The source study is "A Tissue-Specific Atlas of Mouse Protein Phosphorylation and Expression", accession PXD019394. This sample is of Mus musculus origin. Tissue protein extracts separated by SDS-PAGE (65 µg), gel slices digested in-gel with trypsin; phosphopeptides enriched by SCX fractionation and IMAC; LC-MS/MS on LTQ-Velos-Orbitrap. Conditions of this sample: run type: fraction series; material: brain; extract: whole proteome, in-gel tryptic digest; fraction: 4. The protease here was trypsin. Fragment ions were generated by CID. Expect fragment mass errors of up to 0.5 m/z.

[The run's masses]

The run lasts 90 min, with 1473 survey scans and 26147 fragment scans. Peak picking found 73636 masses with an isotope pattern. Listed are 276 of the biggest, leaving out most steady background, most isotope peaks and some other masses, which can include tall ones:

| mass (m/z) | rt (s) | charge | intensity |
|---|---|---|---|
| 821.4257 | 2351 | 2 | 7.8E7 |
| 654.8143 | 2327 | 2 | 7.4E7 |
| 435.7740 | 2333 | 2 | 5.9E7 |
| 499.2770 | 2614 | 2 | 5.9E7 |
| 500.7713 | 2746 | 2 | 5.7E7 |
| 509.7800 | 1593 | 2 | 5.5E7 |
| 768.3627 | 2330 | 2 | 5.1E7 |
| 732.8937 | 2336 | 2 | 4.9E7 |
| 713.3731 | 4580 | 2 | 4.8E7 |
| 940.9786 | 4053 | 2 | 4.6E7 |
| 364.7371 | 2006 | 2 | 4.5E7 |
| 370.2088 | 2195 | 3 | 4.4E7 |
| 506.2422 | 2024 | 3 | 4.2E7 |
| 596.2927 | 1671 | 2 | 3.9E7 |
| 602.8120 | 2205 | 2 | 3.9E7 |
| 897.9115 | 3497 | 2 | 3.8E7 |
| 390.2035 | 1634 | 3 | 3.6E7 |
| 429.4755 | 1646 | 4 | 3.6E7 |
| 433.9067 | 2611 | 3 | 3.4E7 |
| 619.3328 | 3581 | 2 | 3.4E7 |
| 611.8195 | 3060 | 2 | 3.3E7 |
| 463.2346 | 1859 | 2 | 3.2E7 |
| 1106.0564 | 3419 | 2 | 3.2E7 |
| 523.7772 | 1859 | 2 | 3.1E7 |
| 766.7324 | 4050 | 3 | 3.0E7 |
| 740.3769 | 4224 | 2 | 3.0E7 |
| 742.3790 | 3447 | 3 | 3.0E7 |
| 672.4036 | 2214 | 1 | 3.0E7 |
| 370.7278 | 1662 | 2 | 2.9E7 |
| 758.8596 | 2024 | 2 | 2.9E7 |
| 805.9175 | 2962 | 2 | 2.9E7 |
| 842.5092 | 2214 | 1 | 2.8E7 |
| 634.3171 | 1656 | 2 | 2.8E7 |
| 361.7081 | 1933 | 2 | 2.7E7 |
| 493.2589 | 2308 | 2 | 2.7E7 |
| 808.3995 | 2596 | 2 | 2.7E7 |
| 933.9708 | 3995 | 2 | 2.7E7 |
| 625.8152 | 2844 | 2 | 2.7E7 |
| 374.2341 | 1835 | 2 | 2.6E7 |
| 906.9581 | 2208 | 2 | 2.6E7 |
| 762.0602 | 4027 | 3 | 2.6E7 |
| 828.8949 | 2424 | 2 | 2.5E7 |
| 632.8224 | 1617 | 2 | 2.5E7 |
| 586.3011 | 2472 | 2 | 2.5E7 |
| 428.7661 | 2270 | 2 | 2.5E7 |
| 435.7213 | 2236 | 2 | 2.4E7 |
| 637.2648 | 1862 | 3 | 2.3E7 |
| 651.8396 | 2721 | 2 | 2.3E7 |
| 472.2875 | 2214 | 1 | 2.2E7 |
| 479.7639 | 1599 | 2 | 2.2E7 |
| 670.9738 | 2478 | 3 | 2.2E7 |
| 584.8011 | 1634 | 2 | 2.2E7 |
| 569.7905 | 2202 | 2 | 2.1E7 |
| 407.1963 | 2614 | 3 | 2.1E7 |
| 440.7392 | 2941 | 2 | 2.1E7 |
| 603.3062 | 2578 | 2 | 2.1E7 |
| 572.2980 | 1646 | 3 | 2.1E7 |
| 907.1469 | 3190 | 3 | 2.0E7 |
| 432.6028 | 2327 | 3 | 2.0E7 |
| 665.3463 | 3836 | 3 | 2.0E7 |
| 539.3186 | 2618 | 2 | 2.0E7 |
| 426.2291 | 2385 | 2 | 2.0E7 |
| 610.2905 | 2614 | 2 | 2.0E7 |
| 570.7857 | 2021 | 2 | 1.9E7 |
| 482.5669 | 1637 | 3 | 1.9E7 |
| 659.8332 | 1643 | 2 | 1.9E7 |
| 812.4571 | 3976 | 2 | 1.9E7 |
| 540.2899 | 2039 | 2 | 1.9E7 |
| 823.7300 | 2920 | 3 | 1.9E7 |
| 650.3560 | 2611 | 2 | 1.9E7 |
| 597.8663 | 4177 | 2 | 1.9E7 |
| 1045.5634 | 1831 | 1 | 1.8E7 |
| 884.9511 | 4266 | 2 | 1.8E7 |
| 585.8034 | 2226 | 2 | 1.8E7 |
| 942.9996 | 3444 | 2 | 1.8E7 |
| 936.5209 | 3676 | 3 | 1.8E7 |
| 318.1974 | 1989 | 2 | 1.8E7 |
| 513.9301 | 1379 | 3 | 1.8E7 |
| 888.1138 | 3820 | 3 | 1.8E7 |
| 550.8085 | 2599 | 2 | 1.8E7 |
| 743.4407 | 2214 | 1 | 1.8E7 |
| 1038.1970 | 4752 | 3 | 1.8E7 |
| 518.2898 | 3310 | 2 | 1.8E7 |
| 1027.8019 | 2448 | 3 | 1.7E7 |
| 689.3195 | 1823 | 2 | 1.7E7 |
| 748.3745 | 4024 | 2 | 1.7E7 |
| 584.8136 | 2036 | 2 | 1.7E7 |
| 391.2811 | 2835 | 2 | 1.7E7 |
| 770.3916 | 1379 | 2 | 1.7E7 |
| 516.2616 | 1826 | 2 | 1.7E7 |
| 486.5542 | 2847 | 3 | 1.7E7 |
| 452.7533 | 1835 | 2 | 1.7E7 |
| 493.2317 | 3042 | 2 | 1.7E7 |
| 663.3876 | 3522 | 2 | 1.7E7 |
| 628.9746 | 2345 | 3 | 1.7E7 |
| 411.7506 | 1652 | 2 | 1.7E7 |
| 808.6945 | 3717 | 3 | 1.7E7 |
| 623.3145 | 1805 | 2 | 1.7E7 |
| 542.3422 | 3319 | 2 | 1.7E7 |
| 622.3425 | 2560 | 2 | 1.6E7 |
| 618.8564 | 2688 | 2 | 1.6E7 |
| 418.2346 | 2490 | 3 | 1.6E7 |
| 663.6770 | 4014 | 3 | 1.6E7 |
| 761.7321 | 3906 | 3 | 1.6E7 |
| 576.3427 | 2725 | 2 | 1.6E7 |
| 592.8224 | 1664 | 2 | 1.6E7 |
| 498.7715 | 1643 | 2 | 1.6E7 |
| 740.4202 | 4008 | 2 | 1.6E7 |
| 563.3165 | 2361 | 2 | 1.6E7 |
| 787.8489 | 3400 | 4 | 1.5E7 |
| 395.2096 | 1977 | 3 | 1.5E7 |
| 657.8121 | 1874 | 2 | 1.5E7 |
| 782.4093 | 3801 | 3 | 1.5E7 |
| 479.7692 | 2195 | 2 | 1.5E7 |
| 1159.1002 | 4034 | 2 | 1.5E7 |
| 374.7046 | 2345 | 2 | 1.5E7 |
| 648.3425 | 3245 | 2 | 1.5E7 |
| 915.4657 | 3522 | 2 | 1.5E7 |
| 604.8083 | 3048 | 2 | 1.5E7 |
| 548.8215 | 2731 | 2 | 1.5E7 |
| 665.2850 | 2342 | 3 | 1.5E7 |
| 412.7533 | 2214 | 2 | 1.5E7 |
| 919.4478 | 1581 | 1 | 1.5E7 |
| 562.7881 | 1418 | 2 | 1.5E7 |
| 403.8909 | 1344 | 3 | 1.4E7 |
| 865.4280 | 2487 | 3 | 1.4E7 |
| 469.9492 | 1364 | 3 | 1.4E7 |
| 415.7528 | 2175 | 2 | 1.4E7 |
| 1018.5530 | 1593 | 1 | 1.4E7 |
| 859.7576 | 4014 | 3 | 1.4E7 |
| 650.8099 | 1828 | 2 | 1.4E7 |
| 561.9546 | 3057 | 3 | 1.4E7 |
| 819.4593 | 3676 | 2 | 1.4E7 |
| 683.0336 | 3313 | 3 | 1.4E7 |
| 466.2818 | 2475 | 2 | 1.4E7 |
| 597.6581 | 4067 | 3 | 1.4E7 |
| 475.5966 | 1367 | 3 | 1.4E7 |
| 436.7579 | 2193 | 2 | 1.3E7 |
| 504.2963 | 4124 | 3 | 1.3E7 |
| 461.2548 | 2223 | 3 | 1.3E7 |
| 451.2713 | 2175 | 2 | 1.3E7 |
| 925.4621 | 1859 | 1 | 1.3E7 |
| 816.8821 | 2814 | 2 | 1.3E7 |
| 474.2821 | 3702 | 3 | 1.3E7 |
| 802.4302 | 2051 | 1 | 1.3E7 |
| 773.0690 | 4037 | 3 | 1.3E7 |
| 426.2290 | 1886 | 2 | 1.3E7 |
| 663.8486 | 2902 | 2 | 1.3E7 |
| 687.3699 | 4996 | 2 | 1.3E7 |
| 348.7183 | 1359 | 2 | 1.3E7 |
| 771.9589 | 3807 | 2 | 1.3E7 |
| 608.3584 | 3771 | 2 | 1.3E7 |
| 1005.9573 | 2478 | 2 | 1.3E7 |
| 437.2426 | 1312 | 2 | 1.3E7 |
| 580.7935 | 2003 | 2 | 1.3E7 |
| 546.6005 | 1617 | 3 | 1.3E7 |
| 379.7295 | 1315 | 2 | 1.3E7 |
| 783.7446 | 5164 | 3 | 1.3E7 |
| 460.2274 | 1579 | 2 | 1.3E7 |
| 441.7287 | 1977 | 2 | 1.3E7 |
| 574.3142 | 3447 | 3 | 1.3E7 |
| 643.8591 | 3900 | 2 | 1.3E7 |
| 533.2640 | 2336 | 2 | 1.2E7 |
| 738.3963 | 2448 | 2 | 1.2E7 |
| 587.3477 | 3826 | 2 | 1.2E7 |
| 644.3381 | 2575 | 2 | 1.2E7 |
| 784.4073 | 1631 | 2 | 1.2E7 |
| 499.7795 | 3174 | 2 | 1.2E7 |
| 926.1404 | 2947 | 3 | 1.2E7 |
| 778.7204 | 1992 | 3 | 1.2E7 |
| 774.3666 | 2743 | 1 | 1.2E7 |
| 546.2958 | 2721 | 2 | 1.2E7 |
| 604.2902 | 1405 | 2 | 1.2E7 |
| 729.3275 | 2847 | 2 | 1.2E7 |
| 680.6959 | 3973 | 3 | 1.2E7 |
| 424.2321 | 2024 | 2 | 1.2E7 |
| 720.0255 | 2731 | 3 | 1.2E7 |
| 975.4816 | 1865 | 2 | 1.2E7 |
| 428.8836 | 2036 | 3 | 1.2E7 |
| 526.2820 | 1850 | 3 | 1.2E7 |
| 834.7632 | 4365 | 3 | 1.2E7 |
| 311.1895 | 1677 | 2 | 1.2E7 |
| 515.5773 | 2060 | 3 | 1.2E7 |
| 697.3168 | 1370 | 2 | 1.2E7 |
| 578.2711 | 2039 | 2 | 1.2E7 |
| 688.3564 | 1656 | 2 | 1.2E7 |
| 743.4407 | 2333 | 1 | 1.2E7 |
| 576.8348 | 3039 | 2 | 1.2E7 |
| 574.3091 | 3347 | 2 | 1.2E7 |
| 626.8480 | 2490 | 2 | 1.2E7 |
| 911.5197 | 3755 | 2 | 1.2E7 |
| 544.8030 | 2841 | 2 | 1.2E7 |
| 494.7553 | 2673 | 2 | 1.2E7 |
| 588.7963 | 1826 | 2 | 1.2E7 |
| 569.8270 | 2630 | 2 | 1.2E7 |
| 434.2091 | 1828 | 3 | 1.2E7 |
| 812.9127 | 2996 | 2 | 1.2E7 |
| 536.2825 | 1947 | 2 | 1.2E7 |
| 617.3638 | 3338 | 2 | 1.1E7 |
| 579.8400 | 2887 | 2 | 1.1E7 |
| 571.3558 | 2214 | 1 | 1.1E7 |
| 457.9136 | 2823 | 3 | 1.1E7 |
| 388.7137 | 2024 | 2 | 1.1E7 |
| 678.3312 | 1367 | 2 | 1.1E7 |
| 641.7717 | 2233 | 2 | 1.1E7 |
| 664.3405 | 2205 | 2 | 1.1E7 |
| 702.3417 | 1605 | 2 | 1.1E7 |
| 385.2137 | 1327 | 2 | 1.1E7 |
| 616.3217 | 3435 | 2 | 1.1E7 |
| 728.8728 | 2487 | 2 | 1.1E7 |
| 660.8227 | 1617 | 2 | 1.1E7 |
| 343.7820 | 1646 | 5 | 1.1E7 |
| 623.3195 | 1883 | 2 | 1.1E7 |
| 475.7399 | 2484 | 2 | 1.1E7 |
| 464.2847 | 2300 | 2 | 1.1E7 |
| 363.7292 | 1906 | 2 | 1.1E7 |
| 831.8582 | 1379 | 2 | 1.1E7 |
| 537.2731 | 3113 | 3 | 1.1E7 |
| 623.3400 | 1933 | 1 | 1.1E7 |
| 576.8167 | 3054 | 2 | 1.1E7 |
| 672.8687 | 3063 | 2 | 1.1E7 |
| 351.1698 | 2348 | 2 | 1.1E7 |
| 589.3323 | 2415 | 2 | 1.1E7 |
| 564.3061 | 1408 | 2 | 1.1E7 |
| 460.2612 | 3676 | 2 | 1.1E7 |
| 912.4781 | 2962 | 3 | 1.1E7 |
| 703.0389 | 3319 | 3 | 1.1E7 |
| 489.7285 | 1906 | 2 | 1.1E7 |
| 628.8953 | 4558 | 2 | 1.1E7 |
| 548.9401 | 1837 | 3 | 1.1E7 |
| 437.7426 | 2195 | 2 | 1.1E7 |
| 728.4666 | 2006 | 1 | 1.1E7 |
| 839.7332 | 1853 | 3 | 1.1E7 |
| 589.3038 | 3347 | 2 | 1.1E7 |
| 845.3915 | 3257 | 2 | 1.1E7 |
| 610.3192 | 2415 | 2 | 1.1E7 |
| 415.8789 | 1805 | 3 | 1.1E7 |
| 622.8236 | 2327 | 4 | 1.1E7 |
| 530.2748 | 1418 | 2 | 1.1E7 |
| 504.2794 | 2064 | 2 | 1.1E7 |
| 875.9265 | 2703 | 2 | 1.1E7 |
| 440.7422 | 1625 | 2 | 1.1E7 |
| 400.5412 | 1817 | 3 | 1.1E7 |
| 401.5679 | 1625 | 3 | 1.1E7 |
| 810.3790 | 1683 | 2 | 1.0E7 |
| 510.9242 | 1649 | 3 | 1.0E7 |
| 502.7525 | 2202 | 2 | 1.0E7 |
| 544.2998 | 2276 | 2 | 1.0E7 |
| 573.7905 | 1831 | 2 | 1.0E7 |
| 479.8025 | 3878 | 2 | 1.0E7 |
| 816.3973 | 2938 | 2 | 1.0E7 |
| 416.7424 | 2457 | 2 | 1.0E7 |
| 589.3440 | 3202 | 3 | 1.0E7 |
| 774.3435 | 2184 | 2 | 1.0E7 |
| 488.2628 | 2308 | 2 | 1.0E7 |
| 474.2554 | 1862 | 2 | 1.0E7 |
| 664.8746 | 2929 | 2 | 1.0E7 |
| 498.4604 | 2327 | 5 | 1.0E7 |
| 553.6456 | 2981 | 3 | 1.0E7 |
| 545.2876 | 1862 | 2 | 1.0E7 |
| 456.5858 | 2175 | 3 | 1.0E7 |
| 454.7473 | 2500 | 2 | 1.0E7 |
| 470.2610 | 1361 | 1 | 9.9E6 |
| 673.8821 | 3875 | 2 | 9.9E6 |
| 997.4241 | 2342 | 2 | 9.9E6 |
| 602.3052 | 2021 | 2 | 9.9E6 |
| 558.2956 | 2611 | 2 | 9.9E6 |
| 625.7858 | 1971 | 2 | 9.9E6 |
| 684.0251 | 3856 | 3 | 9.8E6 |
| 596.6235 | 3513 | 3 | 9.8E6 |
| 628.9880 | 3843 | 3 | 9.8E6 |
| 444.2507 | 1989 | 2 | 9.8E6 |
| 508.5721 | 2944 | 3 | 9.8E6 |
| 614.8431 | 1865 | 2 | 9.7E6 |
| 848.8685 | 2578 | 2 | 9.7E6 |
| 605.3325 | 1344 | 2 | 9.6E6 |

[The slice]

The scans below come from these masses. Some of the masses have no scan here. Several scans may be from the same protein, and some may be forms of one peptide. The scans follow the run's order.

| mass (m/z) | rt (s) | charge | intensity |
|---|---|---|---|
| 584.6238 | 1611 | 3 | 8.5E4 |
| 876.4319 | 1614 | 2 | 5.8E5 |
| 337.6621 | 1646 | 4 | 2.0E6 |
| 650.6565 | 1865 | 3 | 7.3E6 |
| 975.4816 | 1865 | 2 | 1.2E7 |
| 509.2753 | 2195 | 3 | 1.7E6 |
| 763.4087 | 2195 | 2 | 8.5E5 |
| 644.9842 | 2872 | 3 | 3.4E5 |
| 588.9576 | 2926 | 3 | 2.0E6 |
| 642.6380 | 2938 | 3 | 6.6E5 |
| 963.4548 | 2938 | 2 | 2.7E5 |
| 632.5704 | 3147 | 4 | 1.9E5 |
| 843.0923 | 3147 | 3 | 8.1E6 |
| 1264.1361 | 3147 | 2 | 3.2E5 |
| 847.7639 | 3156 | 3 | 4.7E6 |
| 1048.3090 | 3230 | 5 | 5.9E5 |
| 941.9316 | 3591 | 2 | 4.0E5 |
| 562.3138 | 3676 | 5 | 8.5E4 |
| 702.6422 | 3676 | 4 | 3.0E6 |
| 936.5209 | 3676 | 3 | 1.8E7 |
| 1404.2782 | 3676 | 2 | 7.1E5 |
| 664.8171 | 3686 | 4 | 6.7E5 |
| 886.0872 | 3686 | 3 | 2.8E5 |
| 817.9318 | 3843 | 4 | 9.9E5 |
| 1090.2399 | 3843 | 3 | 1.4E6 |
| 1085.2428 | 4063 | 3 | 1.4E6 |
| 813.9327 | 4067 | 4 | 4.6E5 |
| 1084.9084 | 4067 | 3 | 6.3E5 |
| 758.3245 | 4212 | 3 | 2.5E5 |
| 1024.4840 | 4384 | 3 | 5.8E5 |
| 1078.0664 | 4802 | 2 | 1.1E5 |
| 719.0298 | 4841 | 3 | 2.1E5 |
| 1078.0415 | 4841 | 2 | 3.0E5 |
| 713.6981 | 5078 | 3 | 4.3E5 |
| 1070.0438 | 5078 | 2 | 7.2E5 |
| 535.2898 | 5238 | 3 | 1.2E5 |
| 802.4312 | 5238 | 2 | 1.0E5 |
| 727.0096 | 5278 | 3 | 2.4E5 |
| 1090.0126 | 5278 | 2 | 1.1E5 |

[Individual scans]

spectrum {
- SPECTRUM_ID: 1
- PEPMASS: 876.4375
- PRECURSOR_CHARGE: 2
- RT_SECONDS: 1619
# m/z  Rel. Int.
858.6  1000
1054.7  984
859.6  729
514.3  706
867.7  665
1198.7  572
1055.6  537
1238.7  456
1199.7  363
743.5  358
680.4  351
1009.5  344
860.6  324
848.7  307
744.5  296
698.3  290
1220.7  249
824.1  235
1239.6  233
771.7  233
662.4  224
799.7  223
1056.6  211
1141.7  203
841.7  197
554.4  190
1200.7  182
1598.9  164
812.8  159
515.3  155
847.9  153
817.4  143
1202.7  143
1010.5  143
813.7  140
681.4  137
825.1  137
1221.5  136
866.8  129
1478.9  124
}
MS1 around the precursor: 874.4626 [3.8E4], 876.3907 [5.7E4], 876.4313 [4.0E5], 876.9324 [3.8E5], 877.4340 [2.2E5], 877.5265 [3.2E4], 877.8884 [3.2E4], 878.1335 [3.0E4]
Fragment matches: 858.6: y8 | 1054.7: y10 | 514.3: y5 | 867.7: prec-18^2 | 1198.7: y12 | 1055.6: y10 iso1 | 1238.7: b13 | 1199.7: y12 iso1 | 743.5: y7 | 680.4: b8-18 | 1009.5: b11 | 698.3: b8 | 1220.7: b13-18 | 1239.6: b13 iso1 | 799.7: y16^2 | 1141.7: y11 | 554.4: b6 | 515.3: y5 iso1 | 847.9: y17^2 | 1010.5: b11 iso1 | 1221.5: b13-18 iso1
Suggested sequence: GPPSSQGSPVDTQPAAQK
Estimated probability: 90%
Protein: Synaptojanin-1 (Synj1, Q8CHC4)

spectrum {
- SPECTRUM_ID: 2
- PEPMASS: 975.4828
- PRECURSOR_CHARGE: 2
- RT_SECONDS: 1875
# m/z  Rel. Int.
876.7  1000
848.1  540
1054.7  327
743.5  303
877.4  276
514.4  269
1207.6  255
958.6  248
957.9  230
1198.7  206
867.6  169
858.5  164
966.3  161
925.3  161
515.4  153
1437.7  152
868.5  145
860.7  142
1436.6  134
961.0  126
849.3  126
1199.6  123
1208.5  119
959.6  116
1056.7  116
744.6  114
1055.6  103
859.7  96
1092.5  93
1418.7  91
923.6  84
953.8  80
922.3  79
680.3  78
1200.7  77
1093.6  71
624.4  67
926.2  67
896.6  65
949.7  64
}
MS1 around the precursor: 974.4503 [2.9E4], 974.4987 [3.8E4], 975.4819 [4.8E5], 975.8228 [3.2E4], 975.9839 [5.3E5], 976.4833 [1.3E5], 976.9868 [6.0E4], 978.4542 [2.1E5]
Relative to scan 1, this peptide measures about 198.09 Da heavier. Recurring here: that scan's y5, y7, y8, y10, y12 and y17^2. Moved by the same mass: that scan's b8 to 896.6 (b10 here), b11 to 1207.6 (b13 here).
Fragment matches: 876.7: y18^2 | 848.1: y17^2 | 1054.7: y10 | 743.5: y7 | 514.4: y5 | 1207.6: b13 | 1198.7: y12 | 867.6: y18-18^2 | 858.5: y8 | 925.3: y19^2 | 1199.6: y12 iso1 | 1208.5: b13 iso1 | 744.6: y7 iso1 | 1055.6: y10 iso1 | 1092.5: b12 | 1418.7: b15-18 | 1093.6: b12 iso1 | 896.6: b10
Suggested sequence: TPGPPSSQGSPVDTQPAAQK
Estimated probability: 99%
Protein: Synaptojanin-1 (Synj1, Q8CHC4)

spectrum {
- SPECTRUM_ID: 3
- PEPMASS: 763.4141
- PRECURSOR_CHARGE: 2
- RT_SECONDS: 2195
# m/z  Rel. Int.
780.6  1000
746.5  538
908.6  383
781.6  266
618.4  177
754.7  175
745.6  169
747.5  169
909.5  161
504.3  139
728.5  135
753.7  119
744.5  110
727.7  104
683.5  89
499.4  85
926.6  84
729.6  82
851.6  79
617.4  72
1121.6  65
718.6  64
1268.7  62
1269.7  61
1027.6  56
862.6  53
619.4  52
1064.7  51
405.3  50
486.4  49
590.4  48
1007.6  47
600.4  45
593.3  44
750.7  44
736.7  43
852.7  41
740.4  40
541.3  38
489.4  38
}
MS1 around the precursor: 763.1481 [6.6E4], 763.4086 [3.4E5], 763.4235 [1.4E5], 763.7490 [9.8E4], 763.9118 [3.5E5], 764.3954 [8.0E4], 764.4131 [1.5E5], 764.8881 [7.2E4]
Fragment matches: 780.6: y8 | 746.5: b8 | 908.6: y10 | 781.6: y8 iso1 | 618.4: b6 | 754.7: prec-18^2 | 747.5: b8 iso1 | 909.5: y10 iso1 | 504.3: y11^2 | 728.5: b8-18 | 683.5: y7 | 499.4: y5 | 729.6: b8-18 iso1 | 851.6: y9 | 1121.6: y13 | 1268.7: y14 | 1269.7: y14 iso1 | 1027.6: b11 | 619.4: b6 iso1 | 1064.7: y12 | 405.3: b3 | 590.4: a6 | 1007.6: y11 | 600.4: b6-18 | 852.7: y9 iso1
Suggested sequence: KEFGGVGAPPSPGVAR
Estimated probability: 90%
Protein: Synaptojanin-1 (Synj1, Q8CHC4)

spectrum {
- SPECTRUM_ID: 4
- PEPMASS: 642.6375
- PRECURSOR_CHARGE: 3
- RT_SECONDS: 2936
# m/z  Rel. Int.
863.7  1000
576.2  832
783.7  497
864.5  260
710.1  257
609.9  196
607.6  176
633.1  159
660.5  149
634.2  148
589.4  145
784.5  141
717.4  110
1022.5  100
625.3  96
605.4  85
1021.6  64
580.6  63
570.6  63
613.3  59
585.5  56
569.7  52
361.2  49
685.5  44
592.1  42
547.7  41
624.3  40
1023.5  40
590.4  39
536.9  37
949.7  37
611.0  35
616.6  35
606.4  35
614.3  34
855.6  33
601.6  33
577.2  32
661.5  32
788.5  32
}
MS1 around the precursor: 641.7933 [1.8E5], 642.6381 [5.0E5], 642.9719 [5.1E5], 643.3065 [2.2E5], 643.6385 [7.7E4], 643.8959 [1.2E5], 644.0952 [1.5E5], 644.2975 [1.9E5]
Fragment matches: 863.7: y15^2 | 576.2: y15^3 | 783.7: y14^2 | 710.1: y13^2 | 660.5: y12^2 or b12-18^2 | 589.4: y5 | 717.4: y7 | 605.4: b10^2 | 580.6: y11^2 | 361.2: b3 | 590.4: y5 iso1 | 536.9: y10^2 | 788.5: y8
Suggested sequence: SLC[Carbamidomethyl]FVC[Carbamidomethyl]SHFAAGQSQVK
Estimated probability: 99%
Protein: Synaptojanin-1 (Synj1, Q8CHC4)

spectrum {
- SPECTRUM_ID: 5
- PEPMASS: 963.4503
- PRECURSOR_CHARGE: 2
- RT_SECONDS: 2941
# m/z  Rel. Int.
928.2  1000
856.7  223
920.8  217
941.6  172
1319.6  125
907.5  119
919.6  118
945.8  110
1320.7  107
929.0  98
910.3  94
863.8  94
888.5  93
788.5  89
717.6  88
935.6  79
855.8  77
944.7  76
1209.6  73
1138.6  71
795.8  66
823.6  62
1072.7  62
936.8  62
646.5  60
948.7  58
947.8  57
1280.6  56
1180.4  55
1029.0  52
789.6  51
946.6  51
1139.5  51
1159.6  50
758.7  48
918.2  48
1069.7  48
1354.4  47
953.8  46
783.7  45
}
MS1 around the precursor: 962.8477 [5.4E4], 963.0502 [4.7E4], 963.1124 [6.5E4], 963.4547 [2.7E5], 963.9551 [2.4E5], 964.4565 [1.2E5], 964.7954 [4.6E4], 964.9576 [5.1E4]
Same neutral mass as scan 4, at another charge and at about the same time. Shared peaks include that scan's y7, y8 and y15^2.
Fragment matches: 1319.6: y12 or b12-18 | 863.8: y15^2 | 788.5: y8 | 717.6: y7 | 935.6: y9 | 1209.6: b10 | 1138.6: b9 | 1072.7: y10 | 646.5: y6 | 1280.6: b11 | 789.6: y8 iso1 | 1139.5: b9 iso1 | 1159.6: y11
Suggested sequence: SLC[Carbamidomethyl]FVC[Carbamidomethyl]SHFAAGQSQVK
Estimated probability: 99%
Protein: Synaptojanin-1 (Synj1, Q8CHC4)

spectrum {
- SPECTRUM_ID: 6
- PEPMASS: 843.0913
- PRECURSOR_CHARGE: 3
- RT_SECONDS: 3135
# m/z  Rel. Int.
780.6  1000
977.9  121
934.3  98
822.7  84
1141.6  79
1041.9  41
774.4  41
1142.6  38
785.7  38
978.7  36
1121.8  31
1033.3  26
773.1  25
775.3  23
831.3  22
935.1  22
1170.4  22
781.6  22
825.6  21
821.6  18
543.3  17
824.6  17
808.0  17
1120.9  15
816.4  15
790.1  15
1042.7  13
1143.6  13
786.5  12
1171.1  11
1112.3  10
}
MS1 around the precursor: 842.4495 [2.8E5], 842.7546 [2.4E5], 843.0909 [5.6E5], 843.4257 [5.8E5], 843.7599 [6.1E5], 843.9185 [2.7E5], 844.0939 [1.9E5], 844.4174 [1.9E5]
Fragment matches: 780.6: y21^3 | 977.9: y18^2 | 934.3: y17^2 | 1041.9: y19^2 | 785.7: y14^2 | 1121.8: y20^2 | 1170.4: y21^2
Suggested sequence: TSPC[Carbamidomethyl]QSPTVPEYSAPSLPIRPSR
Estimated probability: 90%
Protein: Synaptojanin-1 (Synj1, Q8CHC4)

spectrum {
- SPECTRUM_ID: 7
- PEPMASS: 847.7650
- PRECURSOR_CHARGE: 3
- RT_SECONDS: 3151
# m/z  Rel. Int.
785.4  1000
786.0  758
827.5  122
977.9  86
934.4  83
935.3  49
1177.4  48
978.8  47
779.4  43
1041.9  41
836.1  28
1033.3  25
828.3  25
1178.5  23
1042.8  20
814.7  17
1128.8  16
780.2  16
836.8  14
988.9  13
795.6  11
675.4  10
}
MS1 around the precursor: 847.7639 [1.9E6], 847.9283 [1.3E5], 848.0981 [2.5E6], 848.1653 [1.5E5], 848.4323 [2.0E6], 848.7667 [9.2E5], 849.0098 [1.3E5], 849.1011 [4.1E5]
Fragment matches: 785.4: y14^2 or y21^3 | 977.9: y18^2 | 934.4: y17^2 | 1177.4: y21^2 | 1041.9: y19^2
Suggested sequence: TSPC[Propionamide]QSPTVPEYSAPSLPIRPSR
Estimated probability: 40%
Protein: Synaptojanin-1 (Synj1, Q8CHC4), if the peptide is right

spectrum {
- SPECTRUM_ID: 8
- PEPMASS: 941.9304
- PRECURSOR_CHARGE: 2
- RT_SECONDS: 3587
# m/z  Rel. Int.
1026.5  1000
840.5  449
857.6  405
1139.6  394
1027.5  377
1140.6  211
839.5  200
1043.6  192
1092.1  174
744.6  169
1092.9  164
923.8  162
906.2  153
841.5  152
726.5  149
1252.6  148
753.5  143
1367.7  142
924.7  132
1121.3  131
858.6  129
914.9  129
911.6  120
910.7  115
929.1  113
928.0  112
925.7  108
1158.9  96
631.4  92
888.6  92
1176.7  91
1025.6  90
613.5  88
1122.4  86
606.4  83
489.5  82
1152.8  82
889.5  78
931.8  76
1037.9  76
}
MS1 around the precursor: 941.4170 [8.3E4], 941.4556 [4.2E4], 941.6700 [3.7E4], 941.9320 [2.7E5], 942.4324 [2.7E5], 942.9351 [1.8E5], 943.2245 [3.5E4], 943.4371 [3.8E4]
Fragment matches: 1026.5: y9 | 840.5: y7 | 857.6: b8 | 1139.6: y10 | 1027.5: y9 iso1 | 1140.6: y10 iso1 | 839.5: b8-18 | 1043.6: b10 | 744.6: b7 | 841.5: y7 iso1 | 726.5: b7-18 | 1252.6: y11 | 753.5: y6 | 1367.7: y12 | 858.6: b8 iso1 | 911.6: y8 | 631.4: b6 | 1025.6: b10-18 | 613.5: b6-18 | 606.4: y5
Suggested sequence: SAEDLDLLN[Deamidated]ASFQDESK
Estimated probability: 98%
Protein: Synaptojanin-1 (Synj1, Q8CHC4)

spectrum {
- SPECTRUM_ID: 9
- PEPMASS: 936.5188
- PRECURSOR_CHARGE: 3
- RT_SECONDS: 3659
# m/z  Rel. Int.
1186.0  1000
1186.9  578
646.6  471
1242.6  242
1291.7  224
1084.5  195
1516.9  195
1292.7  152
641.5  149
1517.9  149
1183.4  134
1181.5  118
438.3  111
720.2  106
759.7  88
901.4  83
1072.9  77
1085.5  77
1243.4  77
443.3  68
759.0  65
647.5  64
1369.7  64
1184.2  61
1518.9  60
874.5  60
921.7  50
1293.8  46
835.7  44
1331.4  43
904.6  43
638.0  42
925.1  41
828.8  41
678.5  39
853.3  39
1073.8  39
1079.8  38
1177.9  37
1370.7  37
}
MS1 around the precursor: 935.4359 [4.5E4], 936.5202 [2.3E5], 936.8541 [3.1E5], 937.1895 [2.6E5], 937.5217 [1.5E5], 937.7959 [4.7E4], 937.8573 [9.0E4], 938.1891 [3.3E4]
Fragment matches: 1186.0: y22^2 | 646.6: y12^2 | 1242.6: y23^2 | 1291.7: y12 | 1084.5: b21^2 | 1516.9: b15 | 1292.7: y12 iso1 | 641.5: y6 | 1517.9: b15 iso1 | 1183.4: b23^2 | 438.3: b5 | 720.2: y13^2 | 1072.9: y20^2 | 443.3: y4 | 759.0: b15^2 | 1369.7: b14 | 874.5: b9 | 1331.4: b26^2 | 828.8: y23^3 | 1370.7: b14 iso1
Suggested sequence: GPAVLPEPLKPQAAFPQQPSLPTPAQK
Estimated probability: 90%
Protein: Synaptojanin-1 (Synj1, Q8CHC4)

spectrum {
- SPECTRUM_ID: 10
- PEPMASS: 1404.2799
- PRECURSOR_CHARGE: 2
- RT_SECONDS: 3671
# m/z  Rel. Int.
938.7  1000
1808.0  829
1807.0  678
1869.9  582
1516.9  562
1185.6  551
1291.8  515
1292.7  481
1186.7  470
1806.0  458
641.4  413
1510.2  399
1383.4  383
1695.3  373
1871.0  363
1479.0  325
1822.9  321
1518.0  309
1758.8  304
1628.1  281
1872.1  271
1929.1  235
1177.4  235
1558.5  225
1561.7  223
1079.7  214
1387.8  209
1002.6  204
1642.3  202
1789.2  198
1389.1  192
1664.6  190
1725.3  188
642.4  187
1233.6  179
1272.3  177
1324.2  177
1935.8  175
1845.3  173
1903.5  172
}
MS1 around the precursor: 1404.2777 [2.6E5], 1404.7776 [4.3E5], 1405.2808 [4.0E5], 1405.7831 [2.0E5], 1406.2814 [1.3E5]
Same neutral mass as scan 9, at another charge and at about the same time. Shared peaks include that scan's b15, y6, y12 and y22^2.
Fragment matches: 938.7: y9 | 1869.9: b18 | 1516.9: b15 | 1185.6: y22^2 | 1291.8: y12 | 1292.7: y12 iso1 | 1806.0: y17 | 641.4: y6 | 1510.2: y14 | 1871.0: b18 iso1 | 1518.0: b15 iso1 | 1002.6: b10 | 642.4: y6 iso1
Suggested sequence: GPAVLPEPLKPQAAFPQQPSLPTPAQK
Estimated probability: 60%
Protein: Synaptojanin-1 (Synj1, Q8CHC4), if the peptide is right

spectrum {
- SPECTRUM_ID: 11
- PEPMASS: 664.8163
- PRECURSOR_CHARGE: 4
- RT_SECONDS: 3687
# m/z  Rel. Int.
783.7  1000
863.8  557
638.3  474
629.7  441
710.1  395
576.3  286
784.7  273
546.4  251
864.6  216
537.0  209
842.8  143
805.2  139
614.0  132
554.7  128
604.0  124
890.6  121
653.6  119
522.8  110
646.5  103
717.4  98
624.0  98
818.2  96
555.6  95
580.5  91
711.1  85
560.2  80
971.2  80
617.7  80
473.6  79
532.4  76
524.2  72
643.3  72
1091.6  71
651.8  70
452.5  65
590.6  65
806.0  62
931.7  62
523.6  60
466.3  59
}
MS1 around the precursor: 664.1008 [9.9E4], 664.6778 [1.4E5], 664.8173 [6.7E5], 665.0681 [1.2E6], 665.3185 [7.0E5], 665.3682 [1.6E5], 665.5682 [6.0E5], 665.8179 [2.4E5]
Compared with scan 4, this peptide measures about 730.35 Da heavier. The peaks in common include that scan's y7, y10^2, y11^2, y14^2 and y15^2. Shifted by that mass: scan 4's b3 to 1091.6 (b9 here).
Fragment matches: 783.7: y14^2 | 863.8: y15^2 | 710.1: y13^2 or y19^3 | 546.4: b9^2 | 537.0: y10^2 | 842.8: y22^3 | 614.0: y16^3 | 522.8: y14^3 | 646.5: y6 | 717.4: y7 | 624.0: b15^3 | 818.2: b7 | 580.5: y11^2 | 473.6: y13^3 | 1091.6: b9 | 931.7: b8 | 466.3: b8^2
Suggested sequence: MLFHTTSLC[Carbamidomethyl]FVC[Carbamidomethyl]SHFAAGQSQVK
Estimated probability: 99%
Protein: Synaptojanin-1 (Synj1, Q8CHC4)

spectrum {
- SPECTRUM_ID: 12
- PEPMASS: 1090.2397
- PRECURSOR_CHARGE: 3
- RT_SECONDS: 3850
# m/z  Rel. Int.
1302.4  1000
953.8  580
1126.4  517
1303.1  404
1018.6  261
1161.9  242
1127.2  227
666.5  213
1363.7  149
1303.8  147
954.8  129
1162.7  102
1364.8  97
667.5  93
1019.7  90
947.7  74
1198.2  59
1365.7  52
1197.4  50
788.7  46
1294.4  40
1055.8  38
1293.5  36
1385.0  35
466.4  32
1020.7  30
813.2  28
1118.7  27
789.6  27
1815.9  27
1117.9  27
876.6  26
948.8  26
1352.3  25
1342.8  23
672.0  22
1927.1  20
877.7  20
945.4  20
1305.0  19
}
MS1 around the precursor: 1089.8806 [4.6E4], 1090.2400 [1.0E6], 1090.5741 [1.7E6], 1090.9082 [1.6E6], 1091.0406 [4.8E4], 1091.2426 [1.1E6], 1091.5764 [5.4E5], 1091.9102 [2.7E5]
Fragment matches: 1302.4: y25^2 | 953.8: y18^2 | 1126.4: b22^2 or y21^2 | 1018.6: y9 or b10 | 1161.9: y22^2 | 666.5: b6 | 1363.7: b13 | 1364.8: b13 iso1 | 667.5: b6 iso1 | 947.7: b9 | 1197.4: y23^2 | 788.7: y7 | 1293.5: y25-18^2 | 466.4: y4 | 813.2: y15^2 | 789.6: y7 iso1 | 876.6: b8 | 948.8: b9 iso1 | 1342.8: y12 | 672.0: y12^2 | 1927.1: b19
Suggested sequence: LQDPLVPIAAPTM[Oxidation]PPSGPQPNLETPPQPPPR
Estimated probability: 90%
Protein: Synaptojanin-1 (Synj1, Q8CHC4)

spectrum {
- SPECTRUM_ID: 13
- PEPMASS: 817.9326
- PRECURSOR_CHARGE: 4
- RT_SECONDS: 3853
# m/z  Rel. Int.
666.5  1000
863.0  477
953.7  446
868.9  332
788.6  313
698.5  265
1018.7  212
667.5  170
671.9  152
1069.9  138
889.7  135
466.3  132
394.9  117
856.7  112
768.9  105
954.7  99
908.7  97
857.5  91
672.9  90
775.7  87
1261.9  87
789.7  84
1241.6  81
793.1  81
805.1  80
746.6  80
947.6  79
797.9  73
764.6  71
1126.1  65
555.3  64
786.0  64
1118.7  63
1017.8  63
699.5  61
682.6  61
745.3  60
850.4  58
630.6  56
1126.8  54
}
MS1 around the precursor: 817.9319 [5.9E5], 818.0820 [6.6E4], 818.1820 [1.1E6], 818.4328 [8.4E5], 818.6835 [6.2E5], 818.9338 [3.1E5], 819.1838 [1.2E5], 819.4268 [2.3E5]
The same neutral mass as scan 12, in a different charge state and at about the same time. Shared peaks include that scan's b6, b9, y4, y7, y12^2 and y18^2.
Fragment matches: 666.5: b6 | 953.7: y18^2 | 788.6: y7 | 1018.7: y9 or b10 | 667.5: b6 iso1 | 671.9: y12^2 | 1069.9: b21^2 | 889.7: y8 | 466.3: y4 | 394.9: y7^2 | 856.7: y16^2 | 789.7: y7 iso1 | 1241.6: b24^2 | 746.6: b7-17 | 947.6: b9 | 682.6: b13^2
Suggested sequence: LQDPLVPIAAPTM[Oxidation]PPSGPQPNLETPPQPPPR
Estimated probability: 90%
Protein: Synaptojanin-1 (Synj1, Q8CHC4)

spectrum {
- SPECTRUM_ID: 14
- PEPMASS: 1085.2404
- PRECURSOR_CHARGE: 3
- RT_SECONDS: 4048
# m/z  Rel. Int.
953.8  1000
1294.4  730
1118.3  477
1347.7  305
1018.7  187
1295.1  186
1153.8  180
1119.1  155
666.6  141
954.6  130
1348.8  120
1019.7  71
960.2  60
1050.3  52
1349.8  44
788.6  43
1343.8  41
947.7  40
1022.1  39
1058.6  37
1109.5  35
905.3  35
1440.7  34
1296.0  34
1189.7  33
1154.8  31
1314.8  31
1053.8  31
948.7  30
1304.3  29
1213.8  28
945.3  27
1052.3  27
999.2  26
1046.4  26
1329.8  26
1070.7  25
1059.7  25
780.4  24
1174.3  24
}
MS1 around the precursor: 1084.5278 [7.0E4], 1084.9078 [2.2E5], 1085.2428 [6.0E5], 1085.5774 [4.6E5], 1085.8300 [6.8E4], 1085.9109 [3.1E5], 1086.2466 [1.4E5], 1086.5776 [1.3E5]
Against scan 12, this peptide measures about 15.00 Da lighter. Recurring here: that scan's b6, b9, y7 and y18^2. Shifted by that mass, divided by the ion's charge: scan 12's y23^2 to 1189.7.
Fragment matches: 953.8: y18^2 | 1294.4: y25^2 | 1118.3: y21^2 or b22^2 | 1347.7: b13 | 1018.7: b10 or y9 | 666.6: b6 | 1348.8: b13 iso1 | 788.6: y7 | 1343.8: y12 | 947.7: b9 | 1189.7: y23^2 | 948.7: b9 iso1 | 1329.8: b13-18 | 1174.3: b23-18^2
Suggested sequence: LQDPLVPIAAPTMPPSGPQPN[Deamidated]LETPPQPPPR
Estimated probability: 75%
Also possible: LQDPLVPIAAPTMPPSGPQ[Deamidated]PNLETPPQPPPR (prob. 5%)
The doubt is over which residue is modified.
Protein: Synaptojanin-1 (Synj1, Q8CHC4), if the peptide is right

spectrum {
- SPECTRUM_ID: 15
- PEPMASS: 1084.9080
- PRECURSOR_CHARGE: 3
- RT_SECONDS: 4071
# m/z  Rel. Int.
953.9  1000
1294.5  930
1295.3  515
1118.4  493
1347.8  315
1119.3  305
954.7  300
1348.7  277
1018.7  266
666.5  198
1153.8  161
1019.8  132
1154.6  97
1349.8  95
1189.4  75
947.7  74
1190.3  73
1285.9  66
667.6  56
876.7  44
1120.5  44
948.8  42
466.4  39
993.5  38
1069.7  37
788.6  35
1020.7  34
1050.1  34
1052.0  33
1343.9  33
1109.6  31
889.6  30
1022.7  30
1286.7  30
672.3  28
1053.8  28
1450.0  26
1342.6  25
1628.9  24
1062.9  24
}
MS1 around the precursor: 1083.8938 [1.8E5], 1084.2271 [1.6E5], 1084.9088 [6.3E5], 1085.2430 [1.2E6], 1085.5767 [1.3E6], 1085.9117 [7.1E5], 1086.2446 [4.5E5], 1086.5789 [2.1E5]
Relative to scan 12, this peptide measures about 16.00 Da lighter. Shared peaks include scan 12's b6, b8, b9, y4, y7, y12 and y18^2. Moved by the same mass, divided by the ion's charge: that scan's b13 to 1347.8, y22^2 to 1153.8, y23^2 to 1189.4, y25^2 to 1294.5.
Fragment matches: 953.9: y18^2 | 1294.5: y25^2 | 1118.4: y21^2 or b22^2 | 1347.8: b13 | 1348.7: b13 iso1 | 1018.7: b10 or y9 | 666.5: b6 | 1153.8: y22^2 | 1189.4: y23^2 | 947.7: b9 | 667.6: b6 iso1 | 876.7: b8 | 948.8: b9 iso1 | 466.4: y4 | 1069.7: y20^2 | 788.6: y7 | 1343.9: y26^2 | 889.6: y8 | 1342.6: y12 | 1628.9: b16
Suggested sequence: LQDPLVPIAAPTMPPSGPQPNLETPPQPPPR
Estimated probability: 90%
Protein: Synaptojanin-1 (Synj1, Q8CHC4)

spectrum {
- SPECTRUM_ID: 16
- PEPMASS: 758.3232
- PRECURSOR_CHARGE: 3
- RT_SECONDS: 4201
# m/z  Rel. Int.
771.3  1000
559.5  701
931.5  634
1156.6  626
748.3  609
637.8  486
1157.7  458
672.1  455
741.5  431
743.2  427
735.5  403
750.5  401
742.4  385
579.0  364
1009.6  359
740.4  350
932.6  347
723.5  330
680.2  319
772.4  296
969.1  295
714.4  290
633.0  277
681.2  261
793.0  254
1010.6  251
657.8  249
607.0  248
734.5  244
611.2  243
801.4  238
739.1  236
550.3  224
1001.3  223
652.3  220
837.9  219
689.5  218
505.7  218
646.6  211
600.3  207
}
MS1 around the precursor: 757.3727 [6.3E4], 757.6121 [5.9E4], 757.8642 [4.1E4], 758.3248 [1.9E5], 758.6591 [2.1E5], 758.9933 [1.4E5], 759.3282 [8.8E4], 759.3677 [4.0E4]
Fragment matches: 771.3: y6 | 559.5: y8^2 | 931.5: y7 | 1156.6: b9 | 1157.7: b9 iso1 | 672.1: b10^2 | 579.0: b9^2 | 1009.6: b8 | 932.6: y7 iso1 | 772.4: y6 iso1 | 714.4: y5 | 633.0: y9^2 | 1010.6: b8 iso1 | 550.3: y8-18^2 | 837.9: b13^2 | 505.7: b8^2
Suggested sequence: M[Oxidation]LFSHDYVFWC[Carbamidomethyl]GDFNYR
Estimated probability: 90%
Protein: Synaptojanin-1 (Synj1, Q8CHC4)

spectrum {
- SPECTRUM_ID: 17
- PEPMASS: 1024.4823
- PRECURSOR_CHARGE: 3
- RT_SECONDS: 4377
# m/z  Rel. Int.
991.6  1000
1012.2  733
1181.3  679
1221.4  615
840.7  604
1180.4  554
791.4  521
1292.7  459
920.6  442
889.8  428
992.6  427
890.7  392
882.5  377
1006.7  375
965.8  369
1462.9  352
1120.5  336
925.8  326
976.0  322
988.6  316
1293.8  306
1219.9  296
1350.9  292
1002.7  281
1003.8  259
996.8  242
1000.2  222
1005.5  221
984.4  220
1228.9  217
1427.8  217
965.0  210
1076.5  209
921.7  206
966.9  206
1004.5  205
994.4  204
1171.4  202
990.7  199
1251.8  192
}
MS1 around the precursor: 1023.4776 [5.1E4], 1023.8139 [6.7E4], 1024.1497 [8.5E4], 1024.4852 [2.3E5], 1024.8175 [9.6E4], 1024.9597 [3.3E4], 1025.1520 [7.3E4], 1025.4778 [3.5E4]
Fragment matches: 991.6: y9 | 840.7: b17^2 | 1180.4: y23^2 | 791.4: y7 | 1292.7: y12 | 920.6: y8 | 992.6: y9 iso1 | 882.5: b9 | 1462.9: b29^2 | 1120.5: y10 | 925.8: b19^2 | 976.0: b20^2 | 1293.8: y12 iso1 | 1219.9: y24-18^2 | 1350.9: b14 | 1228.9: y24^2 | 1076.5: b22^2 | 921.7: y8 iso1 | 1251.8: b13
Suggested sequence: AQSAQEPAVAQAVVEEAVATEAEEEEEGAK picked at isotope +1
Estimated probability: 85%
Protein: IQ motif and SEC7 domain-containing protein 3 (Iqsec3, Q3TES0)

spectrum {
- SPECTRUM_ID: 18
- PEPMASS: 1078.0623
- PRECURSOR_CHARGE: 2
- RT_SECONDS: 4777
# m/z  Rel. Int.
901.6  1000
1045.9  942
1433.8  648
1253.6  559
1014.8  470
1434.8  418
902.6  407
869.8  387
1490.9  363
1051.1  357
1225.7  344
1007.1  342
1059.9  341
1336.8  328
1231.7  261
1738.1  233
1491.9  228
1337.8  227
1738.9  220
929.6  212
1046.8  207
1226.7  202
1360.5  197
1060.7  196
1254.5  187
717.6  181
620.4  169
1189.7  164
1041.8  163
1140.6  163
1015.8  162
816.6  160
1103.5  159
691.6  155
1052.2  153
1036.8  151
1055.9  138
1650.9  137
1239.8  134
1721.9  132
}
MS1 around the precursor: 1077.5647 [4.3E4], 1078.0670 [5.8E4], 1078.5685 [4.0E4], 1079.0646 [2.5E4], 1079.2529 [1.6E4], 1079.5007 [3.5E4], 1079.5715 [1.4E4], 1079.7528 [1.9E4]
Fragment matches: 901.6: y8 | 1433.8: y13 | 1253.6: b12 | 1014.8: y9 | 1434.8: y13 iso1 | 902.6: y8 iso1 | 869.8: y16^2 | 1490.9: y14 | 1336.8: y12 | 1738.1: y16 | 1491.9: y14 iso1 | 1337.8: y12 iso1 | 1738.9: y16 iso1 | 1254.5: b12 iso1 | 717.6: y13^2 | 620.4: y5 | 1140.6: b11 | 1015.8: y9 iso1 | 691.6: y6 | 1650.9: y15 | 1239.8: y11
Suggested sequence: M[Oxidation]GLVSC[Carbamidomethyl]GPPPQLPLAQIFGR picked at isotope +1
Estimated probability: 90%
Protein: Brevican core protein (Bcan, Q61361)

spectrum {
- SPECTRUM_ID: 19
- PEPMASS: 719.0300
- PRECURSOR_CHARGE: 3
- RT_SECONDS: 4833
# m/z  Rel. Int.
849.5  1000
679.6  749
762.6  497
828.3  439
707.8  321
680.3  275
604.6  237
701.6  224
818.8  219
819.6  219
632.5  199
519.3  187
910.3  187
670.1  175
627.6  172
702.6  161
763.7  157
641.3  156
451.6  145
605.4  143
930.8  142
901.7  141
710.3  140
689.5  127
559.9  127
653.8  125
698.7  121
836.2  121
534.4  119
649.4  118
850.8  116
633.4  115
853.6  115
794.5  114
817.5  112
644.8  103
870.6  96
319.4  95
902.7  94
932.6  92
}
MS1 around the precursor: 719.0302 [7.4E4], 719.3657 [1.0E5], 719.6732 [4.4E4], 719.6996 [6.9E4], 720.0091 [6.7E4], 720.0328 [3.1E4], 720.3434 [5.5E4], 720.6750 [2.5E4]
Fragment matches: 762.6: b14^2 | 604.6: b11-18^2 | 632.5: y6 | 519.3: y5 | 670.1: b12^2 | 534.4: b4 | 794.5: b6 | 817.5: y8 | 319.4: y3
Suggested sequence: M[Oxidation]WVTFLEGSSALNALSLN[Deamidated]GK
Estimated probability: 85%
Protein: Synaptojanin-1 (Synj1, Q8CHC4)

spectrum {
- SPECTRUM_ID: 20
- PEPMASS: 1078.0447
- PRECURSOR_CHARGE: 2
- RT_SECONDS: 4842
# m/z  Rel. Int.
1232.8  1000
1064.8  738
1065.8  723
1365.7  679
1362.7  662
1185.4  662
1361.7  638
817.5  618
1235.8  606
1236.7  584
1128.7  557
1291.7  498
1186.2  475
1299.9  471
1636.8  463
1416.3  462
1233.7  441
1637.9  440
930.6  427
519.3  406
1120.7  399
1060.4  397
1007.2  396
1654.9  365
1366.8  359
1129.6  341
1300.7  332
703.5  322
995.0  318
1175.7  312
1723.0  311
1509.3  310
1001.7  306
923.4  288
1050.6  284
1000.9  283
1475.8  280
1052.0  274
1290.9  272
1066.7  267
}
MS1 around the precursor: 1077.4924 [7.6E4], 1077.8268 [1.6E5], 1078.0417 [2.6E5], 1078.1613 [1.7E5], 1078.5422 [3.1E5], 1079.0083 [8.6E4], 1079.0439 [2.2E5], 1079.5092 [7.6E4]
Fragment matches: 1232.8: y13 | 1362.7: y14 iso1 | 1361.7: y14 | 817.5: y8 | 1636.8: b15 | 1233.7: y13 iso1 | 1637.9: b15 iso1 | 930.6: y9 | 519.3: y5 | 703.5: y7 | 1175.7: y12 | 1723.0: y17 | 1001.7: y10 | 923.4: b7
Suggested sequence: M[Oxidation]WVTFLEGSSALNALSLN[Deamidated]GK
Estimated probability: 85%
Protein: Synaptojanin-1 (Synj1, Q8CHC4)

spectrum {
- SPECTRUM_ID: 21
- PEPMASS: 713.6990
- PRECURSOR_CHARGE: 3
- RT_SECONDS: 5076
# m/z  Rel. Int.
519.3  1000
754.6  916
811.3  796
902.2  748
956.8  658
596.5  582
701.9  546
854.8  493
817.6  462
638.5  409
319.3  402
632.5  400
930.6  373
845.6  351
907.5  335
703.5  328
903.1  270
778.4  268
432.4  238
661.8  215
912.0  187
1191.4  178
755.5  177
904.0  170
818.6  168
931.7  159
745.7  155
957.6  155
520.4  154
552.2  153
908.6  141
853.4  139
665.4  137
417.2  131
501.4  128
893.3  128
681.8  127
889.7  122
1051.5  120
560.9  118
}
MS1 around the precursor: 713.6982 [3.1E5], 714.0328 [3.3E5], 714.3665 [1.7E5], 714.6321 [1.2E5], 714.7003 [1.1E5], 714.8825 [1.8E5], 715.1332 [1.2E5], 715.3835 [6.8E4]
Compared with scan 19, this peptide measures about 15.99 Da lighter. Recurring here: that scan's y3, y5, y6 and y8. Shifted by that mass, divided by the ion's charge: that scan's b6 to 778.4, b12^2 to 661.8, b14^2 to 754.6.
Fragment matches: 519.3: y5 | 754.6: b14^2 | 811.3: b15^2 or y16^2 | 902.2: b17-18^2 | 596.5: b11-18^2 | 854.8: b16^2 | 817.6: y8 | 319.3: y3 | 632.5: y6 | 930.6: y9 | 845.6: b16-18^2 | 907.5: b7 | 703.5: y7 | 778.4: b6 | 432.4: y4 | 661.8: b12^2 | 912.0: y18^2 | 818.6: y8 iso1 | 931.7: y9 iso1 | 745.7: b14-18^2 | 520.4: y5 iso1 | 908.6: b7 iso1 | 665.4: b5 | 417.2: b3 | 501.4: y10^2 or y5-18 | 681.8: y14^2 | 1051.5: b9 | 560.9: b10-18^2
Suggested sequence: MWVTFLEGSSALNALSLN[Deamidated]GK
Estimated probability: 98%
Protein: Synaptojanin-1 (Synj1, Q8CHC4)

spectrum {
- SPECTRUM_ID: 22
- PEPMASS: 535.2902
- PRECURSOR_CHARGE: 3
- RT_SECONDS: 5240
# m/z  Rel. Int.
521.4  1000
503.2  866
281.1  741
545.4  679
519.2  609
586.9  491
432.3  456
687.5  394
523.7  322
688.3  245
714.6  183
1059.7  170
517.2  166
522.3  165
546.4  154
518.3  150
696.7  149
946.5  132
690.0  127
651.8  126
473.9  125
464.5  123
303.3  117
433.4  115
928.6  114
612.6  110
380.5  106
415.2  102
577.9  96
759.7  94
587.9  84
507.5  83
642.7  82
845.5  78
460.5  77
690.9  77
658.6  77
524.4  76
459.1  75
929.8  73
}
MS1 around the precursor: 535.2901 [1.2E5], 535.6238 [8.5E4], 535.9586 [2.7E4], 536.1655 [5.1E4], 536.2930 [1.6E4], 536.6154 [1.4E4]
Fragment matches: 521.4: b9-18^2 | 545.4: y4 | 586.9: b10^2 | 432.3: y3 | 687.5: y11-18^2 | 714.6: b6 | 1059.7: b9 | 546.4: y4 iso1 | 696.7: y11^2 | 946.5: b8 | 651.8: b11^2 | 473.9: b8^2 | 303.3: y2 | 433.4: y3 iso1 | 928.6: b8-18 | 380.5: y6^2 | 577.9: b10-18^2 | 759.7: y6 | 642.7: b11-18^2 | 845.5: b7 | 658.6: y5
Suggested sequence: VLMQELMTLIEQR
Estimated probability: 99%
Protein: MICAL-like protein 1 (Micall1, Q8BGT6)

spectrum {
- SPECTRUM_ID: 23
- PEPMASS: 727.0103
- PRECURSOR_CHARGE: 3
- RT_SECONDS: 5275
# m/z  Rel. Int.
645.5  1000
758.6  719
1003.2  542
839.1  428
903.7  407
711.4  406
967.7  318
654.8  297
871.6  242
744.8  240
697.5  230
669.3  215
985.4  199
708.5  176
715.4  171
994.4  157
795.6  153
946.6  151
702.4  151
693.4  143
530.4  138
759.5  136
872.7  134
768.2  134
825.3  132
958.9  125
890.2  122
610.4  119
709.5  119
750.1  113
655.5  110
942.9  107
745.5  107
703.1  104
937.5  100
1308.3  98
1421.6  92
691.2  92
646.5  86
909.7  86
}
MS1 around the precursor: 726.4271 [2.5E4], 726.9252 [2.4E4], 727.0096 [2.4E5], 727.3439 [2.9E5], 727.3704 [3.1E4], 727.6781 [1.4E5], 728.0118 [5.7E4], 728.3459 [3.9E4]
Fragment matches: 645.5: y5 | 758.6: y6 | 1003.2: y17^2 or b18^2 | 839.1: y14^2 | 903.7: y15^2 | 711.4: b13^2 | 967.7: y16^2 | 654.8: b12^2 | 871.6: y7 | 744.8: y12^2 | 985.4: b9 | 795.6: y13^2 | 946.6: b17^2 | 702.4: b13-18^2 | 530.4: y4 | 759.5: y6 iso1 | 872.7: y7 iso1 | 768.2: b14^2 | 825.3: b15^2 | 890.2: b16^2 | 610.4: b11-18^2 | 942.9: y8 | 937.5: b17-18^2 | 1421.6: b13 | 691.2: b7 | 646.5: y5 iso1
Suggested sequence: SSAQESTFFDDALIDELLR with a sodium ion in place of a proton (+21.982 Da); the site is not settled
Estimated probability: 90%
Protein: Synaptojanin-1 (Synj1, Q8CHC4)

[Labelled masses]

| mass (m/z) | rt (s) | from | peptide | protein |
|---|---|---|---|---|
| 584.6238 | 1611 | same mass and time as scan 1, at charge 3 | GPPSSQGSPVDTQPAAQK | Synj1 |
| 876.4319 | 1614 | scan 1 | GPPSSQGSPVDTQPAAQK | Synj1 |
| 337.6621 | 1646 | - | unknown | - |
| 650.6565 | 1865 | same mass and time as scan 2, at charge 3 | TPGPPSSQGSPVDTQPAAQK | Synj1 |
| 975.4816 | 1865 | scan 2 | TPGPPSSQGSPVDTQPAAQK | Synj1 |
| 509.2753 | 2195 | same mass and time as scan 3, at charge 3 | KEFGGVGAPPSPGVAR | Synj1 |
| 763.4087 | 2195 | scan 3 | KEFGGVGAPPSPGVAR | Synj1 |
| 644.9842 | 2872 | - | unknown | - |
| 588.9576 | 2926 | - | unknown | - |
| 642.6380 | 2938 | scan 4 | SLC[Carbamidomethyl]FVC[Carbamidomethyl]SHFAAGQSQVK | Synj1 |
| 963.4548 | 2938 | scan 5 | SLC[Carbamidomethyl]FVC[Carbamidomethyl]SHFAAGQSQVK | Synj1 |
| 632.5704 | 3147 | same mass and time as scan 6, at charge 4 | TSPC[Carbamidomethyl]QSPTVPEYSAPSLPIRPSR | Synj1 |
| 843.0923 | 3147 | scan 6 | TSPC[Carbamidomethyl]QSPTVPEYSAPSLPIRPSR | Synj1 |
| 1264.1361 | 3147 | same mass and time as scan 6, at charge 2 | TSPC[Carbamidomethyl]QSPTVPEYSAPSLPIRPSR | Synj1 |
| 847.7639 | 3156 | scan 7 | TSPC[Propionamide]QSPTVPEYSAPSLPIRPSR (only a guess) | Synj1, if the peptide is right |
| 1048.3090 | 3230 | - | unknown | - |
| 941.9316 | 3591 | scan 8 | SAEDLDLLN[Deamidated]ASFQDESK | Synj1 |
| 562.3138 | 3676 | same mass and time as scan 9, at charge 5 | GPAVLPEPLKPQAAFPQQPSLPTPAQK | Synj1 |
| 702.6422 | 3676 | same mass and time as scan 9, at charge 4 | GPAVLPEPLKPQAAFPQQPSLPTPAQK | Synj1 |
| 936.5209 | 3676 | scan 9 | GPAVLPEPLKPQAAFPQQPSLPTPAQK | Synj1 |
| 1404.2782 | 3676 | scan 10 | GPAVLPEPLKPQAAFPQQPSLPTPAQK (uncertain) | Synj1, if the peptide is right |
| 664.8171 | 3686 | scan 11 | MLFHTTSLC[Carbamidomethyl]FVC[Carbamidomethyl]SHFAAGQSQVK | Synj1 |
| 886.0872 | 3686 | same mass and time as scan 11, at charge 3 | MLFHTTSLC[Carbamidomethyl]FVC[Carbamidomethyl]SHFAAGQSQVK | Synj1 |
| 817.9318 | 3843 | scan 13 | LQDPLVPIAAPTM[Oxidation]PPSGPQPNLETPPQPPPR | Synj1 |
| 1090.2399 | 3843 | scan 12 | LQDPLVPIAAPTM[Oxidation]PPSGPQPNLETPPQPPPR | Synj1 |
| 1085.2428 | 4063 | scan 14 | LQDPLVPIAAPTMPPSGPQPN[Deamidated]LETPPQPPPR (uncertain) | Synj1, if the peptide is right |
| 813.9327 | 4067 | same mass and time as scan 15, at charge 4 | LQDPLVPIAAPTMPPSGPQPNLETPPQPPPR | Synj1 |
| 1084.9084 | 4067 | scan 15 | LQDPLVPIAAPTMPPSGPQPNLETPPQPPPR | Synj1 |
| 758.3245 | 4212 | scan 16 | M[Oxidation]LFSHDYVFWC[Carbamidomethyl]GDFNYR | Synj1 |
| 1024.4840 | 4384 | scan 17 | AQSAQEPAVAQAVVEEAVATEAEEEEEGAK picked at isotope +1 | Iqsec3 |
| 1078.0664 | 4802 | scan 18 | M[Oxidation]GLVSC[Carbamidomethyl]GPPPQLPLAQIFGR picked at isotope +1 | Bcan |
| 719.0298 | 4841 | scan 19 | M[Oxidation]WVTFLEGSSALNALSLN[Deamidated]GK | Synj1 |
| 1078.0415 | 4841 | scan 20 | M[Oxidation]WVTFLEGSSALNALSLN[Deamidated]GK | Synj1 |
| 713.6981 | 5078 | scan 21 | MWVTFLEGSSALNALSLN[Deamidated]GK | Synj1 |
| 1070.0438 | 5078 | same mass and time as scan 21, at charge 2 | MWVTFLEGSSALNALSLN[Deamidated]GK | Synj1 |
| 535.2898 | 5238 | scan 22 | VLMQELMTLIEQR | Micall1 |
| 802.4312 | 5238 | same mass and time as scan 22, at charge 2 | VLMQELMTLIEQR | Micall1 |
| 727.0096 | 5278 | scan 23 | SSAQESTFFDDALIDELLR with a sodium ion in place of a proton (+21.982 Da) (unlocalised) | Synj1 |
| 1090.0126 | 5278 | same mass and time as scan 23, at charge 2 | SSAQESTFFDDALIDELLR with a sodium ion in place of a proton (+21.982 Da); the site is not settled | Synj1 |

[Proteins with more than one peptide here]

- Scans 1, 2, 3, 4, 5, 6, 8, 9, 11, 12, 13, 15, 16, 19, 20, 21 and 23: 12 peptides of Synaptojanin-1 (Synj1, Q8CHC4). These scans cover residues 676-698, 718-734, 820-836, 902-920, 938-957, 1048-1070, 1075-1094, 1137-1152 and 1230-1287 of its 1574 residues. Scans 7, 10 and 14 may belong here too.